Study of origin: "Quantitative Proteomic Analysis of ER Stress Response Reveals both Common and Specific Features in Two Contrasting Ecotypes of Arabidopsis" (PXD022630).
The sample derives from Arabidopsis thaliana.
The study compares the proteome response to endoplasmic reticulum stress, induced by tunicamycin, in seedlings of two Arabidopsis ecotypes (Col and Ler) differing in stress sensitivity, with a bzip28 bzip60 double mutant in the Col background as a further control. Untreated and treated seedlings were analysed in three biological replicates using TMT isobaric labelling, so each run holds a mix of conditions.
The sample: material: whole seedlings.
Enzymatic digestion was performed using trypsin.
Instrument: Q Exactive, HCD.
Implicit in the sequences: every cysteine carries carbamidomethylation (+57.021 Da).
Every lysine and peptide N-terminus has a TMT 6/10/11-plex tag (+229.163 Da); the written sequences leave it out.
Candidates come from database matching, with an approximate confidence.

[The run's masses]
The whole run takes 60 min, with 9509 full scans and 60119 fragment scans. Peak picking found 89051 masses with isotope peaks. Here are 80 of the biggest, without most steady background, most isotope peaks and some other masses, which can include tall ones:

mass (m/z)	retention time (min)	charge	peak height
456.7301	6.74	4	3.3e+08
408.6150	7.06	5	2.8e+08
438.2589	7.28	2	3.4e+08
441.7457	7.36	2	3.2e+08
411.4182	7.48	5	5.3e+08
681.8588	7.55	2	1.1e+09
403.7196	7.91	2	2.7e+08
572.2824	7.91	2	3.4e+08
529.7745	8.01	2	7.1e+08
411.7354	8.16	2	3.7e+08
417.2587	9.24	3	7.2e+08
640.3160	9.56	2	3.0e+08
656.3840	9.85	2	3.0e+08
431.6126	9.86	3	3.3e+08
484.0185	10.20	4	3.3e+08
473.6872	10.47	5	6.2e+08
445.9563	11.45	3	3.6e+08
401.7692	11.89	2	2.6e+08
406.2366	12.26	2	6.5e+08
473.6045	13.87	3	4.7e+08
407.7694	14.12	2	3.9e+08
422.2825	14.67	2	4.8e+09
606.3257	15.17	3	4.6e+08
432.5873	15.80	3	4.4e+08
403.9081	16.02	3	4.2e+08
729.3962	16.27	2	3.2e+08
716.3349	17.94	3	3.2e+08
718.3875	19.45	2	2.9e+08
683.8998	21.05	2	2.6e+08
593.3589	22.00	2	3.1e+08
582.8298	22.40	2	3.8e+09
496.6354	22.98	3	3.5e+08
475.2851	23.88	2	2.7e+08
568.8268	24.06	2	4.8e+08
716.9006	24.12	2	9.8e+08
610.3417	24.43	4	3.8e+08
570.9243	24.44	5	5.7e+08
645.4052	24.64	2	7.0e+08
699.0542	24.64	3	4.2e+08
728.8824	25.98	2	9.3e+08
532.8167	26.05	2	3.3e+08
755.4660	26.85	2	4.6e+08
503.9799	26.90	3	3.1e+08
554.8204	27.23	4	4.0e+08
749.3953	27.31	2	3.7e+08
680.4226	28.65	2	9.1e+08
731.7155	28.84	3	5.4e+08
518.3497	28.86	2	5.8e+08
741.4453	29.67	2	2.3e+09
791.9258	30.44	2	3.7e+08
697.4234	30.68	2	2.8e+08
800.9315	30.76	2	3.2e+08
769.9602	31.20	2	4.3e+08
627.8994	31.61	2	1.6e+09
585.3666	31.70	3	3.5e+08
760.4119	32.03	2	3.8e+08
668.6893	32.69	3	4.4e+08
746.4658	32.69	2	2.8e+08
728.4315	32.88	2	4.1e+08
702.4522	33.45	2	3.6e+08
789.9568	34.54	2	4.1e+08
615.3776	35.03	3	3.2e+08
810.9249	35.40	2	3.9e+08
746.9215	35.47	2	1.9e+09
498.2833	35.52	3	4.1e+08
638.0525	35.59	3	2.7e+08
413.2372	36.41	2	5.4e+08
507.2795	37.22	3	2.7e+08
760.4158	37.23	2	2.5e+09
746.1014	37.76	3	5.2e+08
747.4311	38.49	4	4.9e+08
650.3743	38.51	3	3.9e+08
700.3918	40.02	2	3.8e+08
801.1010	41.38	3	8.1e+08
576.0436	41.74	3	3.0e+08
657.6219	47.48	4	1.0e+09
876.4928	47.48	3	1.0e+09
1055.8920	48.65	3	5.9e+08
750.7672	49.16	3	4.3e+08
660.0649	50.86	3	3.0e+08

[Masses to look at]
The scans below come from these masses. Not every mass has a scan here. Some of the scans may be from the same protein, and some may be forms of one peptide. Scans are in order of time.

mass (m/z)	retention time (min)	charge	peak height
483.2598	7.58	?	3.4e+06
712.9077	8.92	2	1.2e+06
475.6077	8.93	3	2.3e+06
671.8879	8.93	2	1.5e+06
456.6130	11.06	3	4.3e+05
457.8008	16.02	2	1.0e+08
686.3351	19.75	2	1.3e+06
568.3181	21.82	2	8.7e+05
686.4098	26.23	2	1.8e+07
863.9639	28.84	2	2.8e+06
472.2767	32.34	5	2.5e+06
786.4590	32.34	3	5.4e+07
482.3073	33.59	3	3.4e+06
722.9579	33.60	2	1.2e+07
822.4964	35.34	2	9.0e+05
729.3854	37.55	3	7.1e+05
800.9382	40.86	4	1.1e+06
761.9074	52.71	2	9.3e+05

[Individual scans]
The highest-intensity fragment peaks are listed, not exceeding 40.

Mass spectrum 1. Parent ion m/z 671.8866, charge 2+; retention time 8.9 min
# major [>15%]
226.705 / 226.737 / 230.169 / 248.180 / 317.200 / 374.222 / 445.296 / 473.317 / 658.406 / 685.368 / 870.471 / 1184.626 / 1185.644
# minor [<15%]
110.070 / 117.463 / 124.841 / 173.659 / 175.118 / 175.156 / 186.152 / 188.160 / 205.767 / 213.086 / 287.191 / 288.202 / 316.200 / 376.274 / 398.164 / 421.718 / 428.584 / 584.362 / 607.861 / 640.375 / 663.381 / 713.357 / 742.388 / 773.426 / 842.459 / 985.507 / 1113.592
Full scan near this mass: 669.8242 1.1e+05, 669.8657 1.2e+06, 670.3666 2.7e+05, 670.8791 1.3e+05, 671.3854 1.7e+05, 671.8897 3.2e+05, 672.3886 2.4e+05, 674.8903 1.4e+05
Best match: SGVPDGQPK
Estimated confidence: secure, 99%
Other contenders: -
What each peak is:
| m/z | ion |
|---|---|
| 473.32 | y2 |
| 230.17 | intact tag |
| 445.30 | a3 |
| 658.41 | y4 |
| 685.37 | b5 |
| 374.22 | b2 |
| 317.20 | b1 |
| 742.39 | b6 |
| 376.27 | y1 |
| 663.38 | precursor-NH3 2+ |
| 398.16 | internal-PDGQ |
| 584.36 | y3-NH3 |
| 773.43 | y5 |
| 213.09 | internal-PD |

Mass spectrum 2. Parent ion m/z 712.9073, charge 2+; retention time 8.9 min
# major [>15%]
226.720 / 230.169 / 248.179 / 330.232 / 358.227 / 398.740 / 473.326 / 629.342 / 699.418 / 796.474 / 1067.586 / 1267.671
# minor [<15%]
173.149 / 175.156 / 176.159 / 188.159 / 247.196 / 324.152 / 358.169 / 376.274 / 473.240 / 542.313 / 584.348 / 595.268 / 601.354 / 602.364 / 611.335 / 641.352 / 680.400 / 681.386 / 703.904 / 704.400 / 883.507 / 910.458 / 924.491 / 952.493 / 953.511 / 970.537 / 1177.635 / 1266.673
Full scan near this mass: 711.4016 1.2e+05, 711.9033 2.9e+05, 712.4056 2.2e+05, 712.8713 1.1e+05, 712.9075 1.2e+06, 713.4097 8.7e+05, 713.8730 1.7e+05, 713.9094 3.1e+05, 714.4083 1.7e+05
Best match: QPSSPPEPK
Estimated confidence: secure, 99%
Other contenders: -
What each peak is:
| m/z | ion |
|---|---|
| 473.33 | y2 |
| 358.23 | b1 |
| 230.17 | intact tag |
| 796.47 | y5 |
| 1067.59 | y8 |
| 330.23 | a1 |
| 629.34 | b4 |
| 699.42 | y4 |
| 398.74 | y5 2+ |
| 542.31 | b3 |
| 952.49 | b7 |
| 601.35 | a4 |
| 883.51 | y6 |
| 376.27 | y1 |
| 704.40 | precursor-NH3 2+ |
| 611.34 | b4-H2O |
| 324.15 | internal-PPE |
| 924.49 | a7 |
| 602.36 | y3 |
| 703.90 | precursor-H2O 2+ |
| 970.54 | y7 |
| 595.27 | internal-PSSPPE |
| 953.51 | y7-NH3 |

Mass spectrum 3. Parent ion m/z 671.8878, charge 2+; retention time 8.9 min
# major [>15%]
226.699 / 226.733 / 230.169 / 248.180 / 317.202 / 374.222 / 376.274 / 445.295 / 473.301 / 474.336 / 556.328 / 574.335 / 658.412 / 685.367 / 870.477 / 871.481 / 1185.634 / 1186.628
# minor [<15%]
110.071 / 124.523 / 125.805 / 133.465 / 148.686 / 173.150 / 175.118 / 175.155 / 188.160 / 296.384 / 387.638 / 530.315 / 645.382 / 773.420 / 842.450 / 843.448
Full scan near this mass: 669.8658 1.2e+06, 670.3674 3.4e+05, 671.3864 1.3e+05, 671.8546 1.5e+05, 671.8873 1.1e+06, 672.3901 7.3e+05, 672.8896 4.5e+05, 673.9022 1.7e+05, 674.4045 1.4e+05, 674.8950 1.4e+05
Same precursor as scan 1 and at about the same time. Shared peaks include scan 1's b1, b2, b5, y1, y4 and y5.
Best match: SGVPDGQPK
Estimated confidence: secure, 98%
Other contenders: -
What each peak is:
| m/z | ion |
|---|---|
| 230.17 | intact tag |
| 473.30 | b3 |
| 445.30 | a3 |
| 374.22 | b2 |
| 658.41 | y4 |
| 870.48 | b7 |
| 685.37 | b5 |
| 317.20 | b1 |
| 376.27 | y1 |
| 842.45 | a7 |
| 773.42 | y5 |

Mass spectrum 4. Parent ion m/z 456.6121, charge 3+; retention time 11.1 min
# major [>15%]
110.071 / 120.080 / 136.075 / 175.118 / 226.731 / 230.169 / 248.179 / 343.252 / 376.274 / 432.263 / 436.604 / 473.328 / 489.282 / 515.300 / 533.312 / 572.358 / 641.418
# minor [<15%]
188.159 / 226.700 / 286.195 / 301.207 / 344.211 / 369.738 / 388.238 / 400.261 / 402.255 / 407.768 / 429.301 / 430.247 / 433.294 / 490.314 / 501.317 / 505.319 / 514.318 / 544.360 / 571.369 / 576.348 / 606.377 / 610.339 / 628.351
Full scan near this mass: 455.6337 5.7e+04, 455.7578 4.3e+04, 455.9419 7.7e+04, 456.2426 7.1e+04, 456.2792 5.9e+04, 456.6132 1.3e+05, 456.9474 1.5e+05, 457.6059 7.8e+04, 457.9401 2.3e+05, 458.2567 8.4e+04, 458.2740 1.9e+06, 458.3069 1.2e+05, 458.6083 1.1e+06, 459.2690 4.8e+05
Best match: AEPTPAPPK selected as M+2
Estimated confidence: secure, 98%
Other contenders: -
What each peak is:
| m/z | ion |
|---|---|
| 230.17 | intact tag |
| 533.31 | y8 2+ |
| 376.27 | y1 |
| 473.33 | y2 |
| 641.42 | y4 |
| 628.35 | b4 |
| 430.25 | b2 |
| 610.34 | b4-H2O |
| 369.74 | y5 2+ |
| 301.21 | b1 |
| 402.26 | a2 |

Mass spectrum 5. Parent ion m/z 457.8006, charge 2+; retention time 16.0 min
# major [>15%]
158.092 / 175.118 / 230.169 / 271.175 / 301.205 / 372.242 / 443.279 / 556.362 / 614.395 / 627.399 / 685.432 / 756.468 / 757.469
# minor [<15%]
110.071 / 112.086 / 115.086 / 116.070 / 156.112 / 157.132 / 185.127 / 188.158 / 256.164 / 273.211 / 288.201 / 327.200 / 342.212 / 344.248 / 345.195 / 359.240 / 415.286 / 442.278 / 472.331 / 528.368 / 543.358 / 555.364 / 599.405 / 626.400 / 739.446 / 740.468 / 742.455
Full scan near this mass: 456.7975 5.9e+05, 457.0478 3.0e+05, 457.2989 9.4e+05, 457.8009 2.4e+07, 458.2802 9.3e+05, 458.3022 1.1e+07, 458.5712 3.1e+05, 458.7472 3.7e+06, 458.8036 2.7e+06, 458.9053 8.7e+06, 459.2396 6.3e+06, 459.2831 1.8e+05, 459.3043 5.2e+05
Best match: AAALALR
Estimated confidence: secure, 99%
Other contenders: -
What each peak is:
| m/z | ion |
|---|---|
| 175.12 | y1 |
| 627.40 | b5 |
| 556.36 | b4 |
| 443.28 | b3 |
| 230.17 | intact tag |
| 158.09 | y1-NH3 |
| 372.24 | b2 |
| 614.40 | y6 |
| 271.18 | y2-NH3 |
| 301.21 | b1 |
| 273.21 | a1 |
| 112.09 | Imm-R-NH3 |
| 528.37 | a4 |
| 157.13 | internal-AL-CO |
| 185.13 | internal-AL |
| 543.36 | y5 |
| 342.21 | y3-NH3 |
| 256.16 | internal-AAL |
| 599.41 | a5 |
| 415.29 | a3 |
| 327.20 | internal-AALA |
| 359.24 | y3 |
| 344.25 | a2 |
| 288.20 | y2 |

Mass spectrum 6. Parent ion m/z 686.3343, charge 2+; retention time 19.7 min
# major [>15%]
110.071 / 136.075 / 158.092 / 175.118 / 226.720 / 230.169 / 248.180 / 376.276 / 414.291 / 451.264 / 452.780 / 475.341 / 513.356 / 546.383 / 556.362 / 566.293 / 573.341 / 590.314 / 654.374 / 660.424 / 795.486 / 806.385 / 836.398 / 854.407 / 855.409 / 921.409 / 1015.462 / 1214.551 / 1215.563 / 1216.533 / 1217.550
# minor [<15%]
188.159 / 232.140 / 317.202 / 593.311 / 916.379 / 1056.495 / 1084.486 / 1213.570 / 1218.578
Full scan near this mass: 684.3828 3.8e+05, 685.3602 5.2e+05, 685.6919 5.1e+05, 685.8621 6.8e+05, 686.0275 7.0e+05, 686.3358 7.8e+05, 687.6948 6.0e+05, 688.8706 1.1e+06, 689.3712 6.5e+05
Best match: SSWTDDYIR
Estimated confidence: secure, 99%
Other contenders: -
What each peak is:
| m/z | ion |
|---|---|
| 230.17 | intact tag |
| 175.12 | y1 |
| 921.41 | b6 |
| 451.26 | y3 |
| 136.08 | Imm-Y |
| 566.29 | y4 |
| 806.39 | b5 |
| 590.31 | b3 |
| 158.09 | y1-NH3 |
| 1056.50 | a7 |
| 317.20 | b1 |
| 1084.49 | b7 |

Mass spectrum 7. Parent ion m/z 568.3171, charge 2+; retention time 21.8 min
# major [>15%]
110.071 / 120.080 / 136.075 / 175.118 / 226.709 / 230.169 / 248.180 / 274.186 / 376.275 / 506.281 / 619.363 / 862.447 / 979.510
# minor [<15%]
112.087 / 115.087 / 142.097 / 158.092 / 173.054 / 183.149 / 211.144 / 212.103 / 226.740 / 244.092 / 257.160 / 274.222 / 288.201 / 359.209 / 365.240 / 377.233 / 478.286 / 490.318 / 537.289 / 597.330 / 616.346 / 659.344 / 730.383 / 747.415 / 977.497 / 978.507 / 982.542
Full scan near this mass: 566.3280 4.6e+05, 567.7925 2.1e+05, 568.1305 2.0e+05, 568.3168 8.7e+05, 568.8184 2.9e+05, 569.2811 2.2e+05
Best match: FELQDVR
Estimated confidence: secure, 99%
Other contenders: -
What each peak is:
| m/z | ion |
|---|---|
| 274.19 | y2 |
| 230.17 | intact tag |
| 175.12 | y1 |
| 862.45 | b5 |
| 120.08 | Imm-F |
| 506.28 | b2 |
| 619.36 | b3 |
| 747.42 | b4 |
| 158.09 | y1-NH3 |
| 257.16 | y2-NH3 |
| 478.29 | a2 |
| 112.09 | Imm-R-NH3 |
| 377.23 | b1 |
| 244.09 | internal-QD |

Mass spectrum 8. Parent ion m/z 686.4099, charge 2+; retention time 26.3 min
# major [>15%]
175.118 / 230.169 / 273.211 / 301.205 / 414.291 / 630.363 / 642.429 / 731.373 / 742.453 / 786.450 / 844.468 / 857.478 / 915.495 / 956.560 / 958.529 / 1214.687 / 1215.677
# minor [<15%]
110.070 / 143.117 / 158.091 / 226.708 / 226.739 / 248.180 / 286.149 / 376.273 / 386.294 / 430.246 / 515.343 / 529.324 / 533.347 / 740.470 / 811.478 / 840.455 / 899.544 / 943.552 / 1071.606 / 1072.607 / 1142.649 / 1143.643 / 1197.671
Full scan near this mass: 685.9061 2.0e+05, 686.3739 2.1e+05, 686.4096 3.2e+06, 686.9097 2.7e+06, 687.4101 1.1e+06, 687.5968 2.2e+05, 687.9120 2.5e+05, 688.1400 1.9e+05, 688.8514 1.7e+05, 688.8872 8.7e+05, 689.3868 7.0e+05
Best match: ALTN(deam)GVLGIQR
Estimated confidence: secure, 99%
Other contenders: -
What each peak is:
| m/z | ion |
|---|---|
| 742.45 | y7 |
| 230.17 | intact tag |
| 175.12 | y1 |
| 630.36 | b4 |
| 301.21 | b1 |
| 273.21 | a1 |
| 786.45 | b6 |
| 857.48 | y8 |
| 956.56 | b8 |
| 414.29 | b2 |
| 958.53 | y9 |
| 286.15 | y2-NH3 |
| 515.34 | b3 |
| 1071.61 | y10 |
| 899.54 | b7 |
| 158.09 | y1-NH3 |
| 386.29 | a2 |
| 840.46 | y8-NH3 |

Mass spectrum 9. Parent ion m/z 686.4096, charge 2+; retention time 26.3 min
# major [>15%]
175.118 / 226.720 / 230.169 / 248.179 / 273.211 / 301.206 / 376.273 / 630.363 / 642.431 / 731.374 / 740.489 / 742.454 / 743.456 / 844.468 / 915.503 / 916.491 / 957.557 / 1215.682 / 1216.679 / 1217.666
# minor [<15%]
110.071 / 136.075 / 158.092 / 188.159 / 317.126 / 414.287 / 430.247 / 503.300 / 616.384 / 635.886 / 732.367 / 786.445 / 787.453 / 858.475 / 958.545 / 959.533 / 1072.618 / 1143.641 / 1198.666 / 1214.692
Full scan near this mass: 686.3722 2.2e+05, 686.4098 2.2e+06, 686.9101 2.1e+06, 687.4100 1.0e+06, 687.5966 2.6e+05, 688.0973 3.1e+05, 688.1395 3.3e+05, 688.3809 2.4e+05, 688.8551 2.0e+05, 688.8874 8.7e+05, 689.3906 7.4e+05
The same precursor as scan 8 and at about the same time. Shared peaks include scan 8's b1, b2, b4, b6, y1 and y7.
Best match: ALTN(deam)GVLGIQR
Estimated confidence: secure, 99%
Other contenders: -
What each peak is:
| m/z | ion |
|---|---|
| 230.17 | intact tag |
| 175.12 | y1 |
| 742.45 | y7 |
| 301.21 | b1 |
| 273.21 | a1 |
| 630.36 | b4 |
| 414.29 | b2 |
| 786.45 | b6 |
| 158.09 | y1-NH3 |

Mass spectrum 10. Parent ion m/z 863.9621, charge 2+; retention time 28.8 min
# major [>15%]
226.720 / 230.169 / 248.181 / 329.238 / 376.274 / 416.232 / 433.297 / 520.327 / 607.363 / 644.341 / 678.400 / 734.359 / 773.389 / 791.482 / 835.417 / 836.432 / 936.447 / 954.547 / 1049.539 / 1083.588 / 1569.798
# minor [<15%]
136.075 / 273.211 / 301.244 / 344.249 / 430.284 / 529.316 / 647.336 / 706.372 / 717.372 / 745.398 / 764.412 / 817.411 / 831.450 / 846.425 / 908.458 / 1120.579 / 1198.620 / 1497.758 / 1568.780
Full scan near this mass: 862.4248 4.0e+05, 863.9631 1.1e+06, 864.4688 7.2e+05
Best match: ADIDEYLASSGK
Estimated confidence: secure, 99%
Other contenders: -
What each peak is:
| m/z | ion |
|---|---|
| 230.17 | intact tag |
| 416.23 | b2 |
| 644.34 | b4 |
| 936.45 | b6 |
| 773.39 | b5 |
| 678.40 | y5 |
| 1049.54 | b7 |
| 791.48 | y6 |
| 1083.59 | y8 |
| 376.27 | y1 |
| 607.36 | y4 |
| 520.33 | y3 |
| 954.55 | y7 |
| 433.30 | y2 |
| 529.32 | b3 |
| 1120.58 | b8 |
| 908.46 | a6 |
| 1198.62 | y9 |
| 273.21 | a1 |
| 136.08 | Imm-Y |
| 745.40 | a5 |
| 647.34 | y10-H2O 2+ |

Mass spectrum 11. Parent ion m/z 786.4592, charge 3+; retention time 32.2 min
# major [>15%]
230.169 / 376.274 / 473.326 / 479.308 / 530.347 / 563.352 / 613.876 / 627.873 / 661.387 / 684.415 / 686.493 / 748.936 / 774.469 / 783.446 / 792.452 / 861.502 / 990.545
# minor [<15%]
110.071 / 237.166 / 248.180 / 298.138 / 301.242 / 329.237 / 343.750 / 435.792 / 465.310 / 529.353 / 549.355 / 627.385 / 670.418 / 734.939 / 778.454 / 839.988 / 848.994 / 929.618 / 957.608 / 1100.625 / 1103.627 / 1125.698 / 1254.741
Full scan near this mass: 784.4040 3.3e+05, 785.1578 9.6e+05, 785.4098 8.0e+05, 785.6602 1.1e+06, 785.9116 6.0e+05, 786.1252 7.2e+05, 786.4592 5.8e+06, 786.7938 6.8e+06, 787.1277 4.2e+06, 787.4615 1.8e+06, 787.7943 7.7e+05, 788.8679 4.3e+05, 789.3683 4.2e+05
Best match: VKPSSPAELESLMGPK
Estimated confidence: secure, 99%
Other contenders: -
What each peak is:
| m/z | ion |
|---|---|
| 627.87 | b8 2+ |
| 530.35 | y3 |
| 748.94 | b10 2+ |
| 661.39 | y4 |
| 783.45 | b11-H2O 2+ |
| 684.42 | b9 2+ |
| 473.33 | y2 |
| 230.17 | intact tag |
| 792.45 | b11 2+ |
| 563.35 | b7 2+ |
| 861.50 | y6 |
| 376.27 | y1 |
| 479.31 | b5 2+ |
| 686.49 | b2 |
| 774.47 | y5 |
| 990.55 | y7 |
| 957.61 | b5 |
| 1254.74 | b8 |
| 839.99 | b12-H2O 2+ |
| 329.24 | b1 |
| 343.75 | b2 2+ |
| 1103.63 | y8 |
| 237.17 | y2 2+ |
| 435.79 | b4 2+ |
| 929.62 | a5 |
| 298.14 | internal-PAE |
| 301.24 | a1 |
| 1125.70 | b7 |
| 848.99 | b12 2+ |

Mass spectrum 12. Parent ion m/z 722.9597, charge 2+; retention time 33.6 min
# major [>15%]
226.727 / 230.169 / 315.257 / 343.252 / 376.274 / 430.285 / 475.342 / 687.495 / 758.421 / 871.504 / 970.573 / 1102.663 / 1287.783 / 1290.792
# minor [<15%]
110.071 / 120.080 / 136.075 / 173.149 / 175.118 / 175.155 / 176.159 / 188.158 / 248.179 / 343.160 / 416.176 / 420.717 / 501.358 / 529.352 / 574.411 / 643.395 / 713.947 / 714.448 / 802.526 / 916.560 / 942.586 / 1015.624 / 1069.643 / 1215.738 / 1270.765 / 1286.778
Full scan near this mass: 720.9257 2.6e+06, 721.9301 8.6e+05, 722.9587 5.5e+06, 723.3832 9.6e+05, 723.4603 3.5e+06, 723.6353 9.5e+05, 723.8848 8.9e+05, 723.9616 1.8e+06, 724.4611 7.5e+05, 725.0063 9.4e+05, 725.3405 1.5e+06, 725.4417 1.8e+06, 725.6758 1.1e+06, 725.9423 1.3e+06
Best match: ISVNDLVVK
Estimated confidence: secure, 99%
Other contenders: -
What each peak is:
| m/z | ion |
|---|---|
| 230.17 | intact tag |
| 758.42 | b5 |
| 376.27 | y1 |
| 475.34 | y2 |
| 343.25 | b1 |
| 315.26 | a1 |
| 970.57 | b7 |
| 871.50 | b6 |
| 687.50 | y4 |
| 430.29 | b2 |
| 1102.66 | y8 |
| 574.41 | y3 |
| 916.56 | y6 |
| 529.35 | b3 |
| 1069.64 | b8 |
| 714.45 | precursor-NH3 2+ |
| 802.53 | y5 |
| 501.36 | a3 |
| 1015.62 | y7 |
| 713.95 | precursor-H2O 2+ |
| 643.40 | b4 |
| 942.59 | a7 |
| 343.16 | internal-NDL |
| 416.18 | internal-SVND |

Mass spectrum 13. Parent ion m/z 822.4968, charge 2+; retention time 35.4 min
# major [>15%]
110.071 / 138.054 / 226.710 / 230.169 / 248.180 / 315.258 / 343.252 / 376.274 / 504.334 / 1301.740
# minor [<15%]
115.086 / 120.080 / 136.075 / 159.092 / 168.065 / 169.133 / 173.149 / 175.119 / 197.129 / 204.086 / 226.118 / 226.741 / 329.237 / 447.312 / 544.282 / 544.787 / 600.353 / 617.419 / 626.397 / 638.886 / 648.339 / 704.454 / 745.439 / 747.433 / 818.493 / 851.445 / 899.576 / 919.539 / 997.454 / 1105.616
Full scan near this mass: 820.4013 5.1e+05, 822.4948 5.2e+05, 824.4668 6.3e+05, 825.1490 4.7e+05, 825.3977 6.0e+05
Best match: IPVWTNSIGAK
Estimated confidence: secure, 99%
Other contenders: -
What each peak is:
| m/z | ion |
|---|---|
| 230.17 | intact tag |
| 343.25 | b1 |
| 315.26 | a1 |
| 376.27 | y1 |
| 504.33 | y3 |
| 1301.74 | y10 |
| 919.54 | y7 |
| 617.42 | y4 |
| 447.31 | y2 |
| 1105.62 | y8 |
| 704.45 | y5 |
| 159.09 | Imm-W |
| 818.49 | y6 |

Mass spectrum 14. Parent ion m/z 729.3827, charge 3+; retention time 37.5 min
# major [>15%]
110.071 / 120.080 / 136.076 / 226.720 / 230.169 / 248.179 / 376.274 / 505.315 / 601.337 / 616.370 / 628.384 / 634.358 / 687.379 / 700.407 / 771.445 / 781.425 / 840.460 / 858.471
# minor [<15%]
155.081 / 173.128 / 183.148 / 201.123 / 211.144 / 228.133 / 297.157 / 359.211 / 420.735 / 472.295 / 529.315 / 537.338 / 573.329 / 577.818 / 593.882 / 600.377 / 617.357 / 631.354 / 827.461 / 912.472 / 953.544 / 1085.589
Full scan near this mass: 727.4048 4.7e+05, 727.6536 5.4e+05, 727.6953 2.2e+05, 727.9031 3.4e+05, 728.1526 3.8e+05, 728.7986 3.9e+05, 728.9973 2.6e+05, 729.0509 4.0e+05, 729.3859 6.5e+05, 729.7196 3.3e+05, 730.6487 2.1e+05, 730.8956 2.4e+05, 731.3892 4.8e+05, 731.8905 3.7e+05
Best match: ELEVASLNSTMFEEK selected as M+1
Estimated confidence: probable, 95%
Other contenders: -
What each peak is:
| m/z | ion |
|---|---|
| 230.17 | intact tag |
| 700.41 | b4 |
| 781.43 | y4 |
| 376.27 | y1 |
| 840.46 | b6-H2O |
| 858.47 | b6 |
| 634.36 | y3 |
| 771.45 | b5 |
| 120.08 | Imm-F |
| 601.34 | b3 |
| 505.32 | y2 |
| 953.54 | b7-H2O |
| 912.47 | y5 |
| 201.12 | internal-SL |
| 1085.59 | b8 |
| 472.30 | b2 |
| 359.21 | b1 |
| 173.13 | internal-SL-CO |
| 228.13 | internal-LN |

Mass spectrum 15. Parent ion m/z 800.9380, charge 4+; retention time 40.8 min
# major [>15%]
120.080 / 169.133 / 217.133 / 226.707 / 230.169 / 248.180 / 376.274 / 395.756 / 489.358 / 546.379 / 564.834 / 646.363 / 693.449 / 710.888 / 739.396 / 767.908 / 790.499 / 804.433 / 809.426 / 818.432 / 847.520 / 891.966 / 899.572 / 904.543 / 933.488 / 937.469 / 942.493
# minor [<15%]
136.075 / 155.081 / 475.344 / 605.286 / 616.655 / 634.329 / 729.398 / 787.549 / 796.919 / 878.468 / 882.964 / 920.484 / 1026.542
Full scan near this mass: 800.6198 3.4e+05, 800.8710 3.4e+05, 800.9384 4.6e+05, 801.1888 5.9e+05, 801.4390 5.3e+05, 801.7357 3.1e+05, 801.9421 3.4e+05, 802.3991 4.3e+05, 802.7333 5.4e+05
Best match: SLKPEDYEGGTFTVSNLGGPFGIK
Estimated confidence: secure, 99%
Other contenders: -
What each peak is:
| m/z | ion |
|---|---|
| 376.27 | y1 |
| 120.08 | Imm-F |
| 546.38 | y3 |
| 818.43 | b11 2+ |
| 904.54 | y7 |
| 230.17 | intact tag |
| 933.49 | b13-H2O 2+ |
| 564.83 | b6 2+ |
| 767.91 | b10 2+ |
| 942.49 | b13 2+ |
| 891.97 | b12 2+ |
| 710.89 | b8 2+ |
| 809.43 | b11-H2O 2+ |
| 693.45 | y4 |
| 790.50 | y5 |
| 489.36 | y2 |
| 847.52 | y6 |
| 739.40 | b9 2+ |
| 395.76 | y5 2+ |
| 646.36 | b7 2+ |
| 155.08 | internal-GP |
| 882.96 | b12-H2O 2+ |
| 1026.54 | b15-H2O 2+ |
| 136.08 | Imm-Y |

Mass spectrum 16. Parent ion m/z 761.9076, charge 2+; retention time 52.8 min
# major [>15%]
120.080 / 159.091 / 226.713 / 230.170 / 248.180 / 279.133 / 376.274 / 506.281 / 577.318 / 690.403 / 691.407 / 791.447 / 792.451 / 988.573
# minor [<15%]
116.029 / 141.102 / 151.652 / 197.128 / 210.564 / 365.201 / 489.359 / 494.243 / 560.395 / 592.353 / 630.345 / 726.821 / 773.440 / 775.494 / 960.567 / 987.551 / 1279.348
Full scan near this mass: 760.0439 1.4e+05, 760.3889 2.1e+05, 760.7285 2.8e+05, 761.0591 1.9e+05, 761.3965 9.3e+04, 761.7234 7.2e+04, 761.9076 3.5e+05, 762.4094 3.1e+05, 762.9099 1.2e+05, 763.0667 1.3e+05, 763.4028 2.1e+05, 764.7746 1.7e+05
Best match: FEAITPVWAPY
Estimated confidence: secure, 99%
Other contenders: -
What each peak is:
| m/z | ion |
|---|---|
| 279.13 | y2 |
| 159.09 | Imm-W |
| 577.32 | b3 |
| 230.17 | intact tag |
| 791.45 | b5 |
| 690.40 | b4 |
| 120.08 | Imm-F |
| 506.28 | b2 |
| 773.44 | b5-H2O |
| 197.13 | internal-PV |

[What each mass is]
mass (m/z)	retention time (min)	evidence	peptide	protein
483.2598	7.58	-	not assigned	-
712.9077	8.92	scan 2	QPSSPPEPK	At1g54220
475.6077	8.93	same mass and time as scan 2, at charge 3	QPSSPPEPK	At1g54220
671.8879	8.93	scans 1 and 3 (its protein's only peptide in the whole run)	SGVPDGQPK	RWA2 (rests on one peptide)
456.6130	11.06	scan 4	AEPTPAPPK selected as M+2	At1g54220
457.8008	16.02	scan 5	AAALALR	At1g54220 (or a close relative)
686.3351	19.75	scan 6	SSWTDDYIR	At1g54220
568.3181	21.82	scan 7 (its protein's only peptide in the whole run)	FELQDVR	KEA2 (rests on one peptide)
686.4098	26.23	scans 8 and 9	ALTN(deam)GVLGIQR	Proline-tRNA ligase (DUF1680) (Q9LXU4)
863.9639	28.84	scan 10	ADIDEYLASSGK	At1g54220
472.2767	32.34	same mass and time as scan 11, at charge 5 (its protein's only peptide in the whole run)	VKPSSPAELESLMGPK	GDH1 (rests on one peptide)
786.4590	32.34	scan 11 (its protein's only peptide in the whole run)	VKPSSPAELESLMGPK	GDH1 (rests on one peptide)
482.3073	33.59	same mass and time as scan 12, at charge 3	ISVNDLVVK	At1g54220
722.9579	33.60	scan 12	ISVNDLVVK	At1g54220
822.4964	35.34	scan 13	IPVWTNSIGAK	Proline-tRNA ligase (DUF1680) (Q9LXU4)
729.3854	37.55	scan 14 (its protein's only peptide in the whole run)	ELEVASLNSTMFEEK selected as M+1	KEA2 (rests on one peptide)
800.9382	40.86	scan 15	SLKPEDYEGGTFTVSNLGGPFGIK	At1g54220 (or a close relative)
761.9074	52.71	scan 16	FEAITPVWAPY	Proline-tRNA ligase (DUF1680) (Q9LXU4)

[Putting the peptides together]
- Scans 2, 4, 5, 6, 10, 12 and 15: 7 peptides of Dihydrolipoyllysine-residue acetyltransferase component 3 of pyruvate dehydrogenase complex, mitochondrial (At1g54220, Q5M729). These scans cover residues 212-220, 226-234, 279-290, 365-380, 387-395 and 443-466 of its 539 residues. 2 of the peptides could also come from a close relative.
- Scans 7 and 14: 2 peptides of K(+) efflux antiporter 2, chloroplastic (KEA2, O65272). These scans cover residues 156-170 and 956-962 of its 1174 residues.
- Scans 8, 9, 13 and 16: 3 peptides of Proline-tRNA ligase (DUF1680) (At5g12950, Q9LXU4). These scans cover residues 224-234, 434-444 and 562-572 of its 861 residues.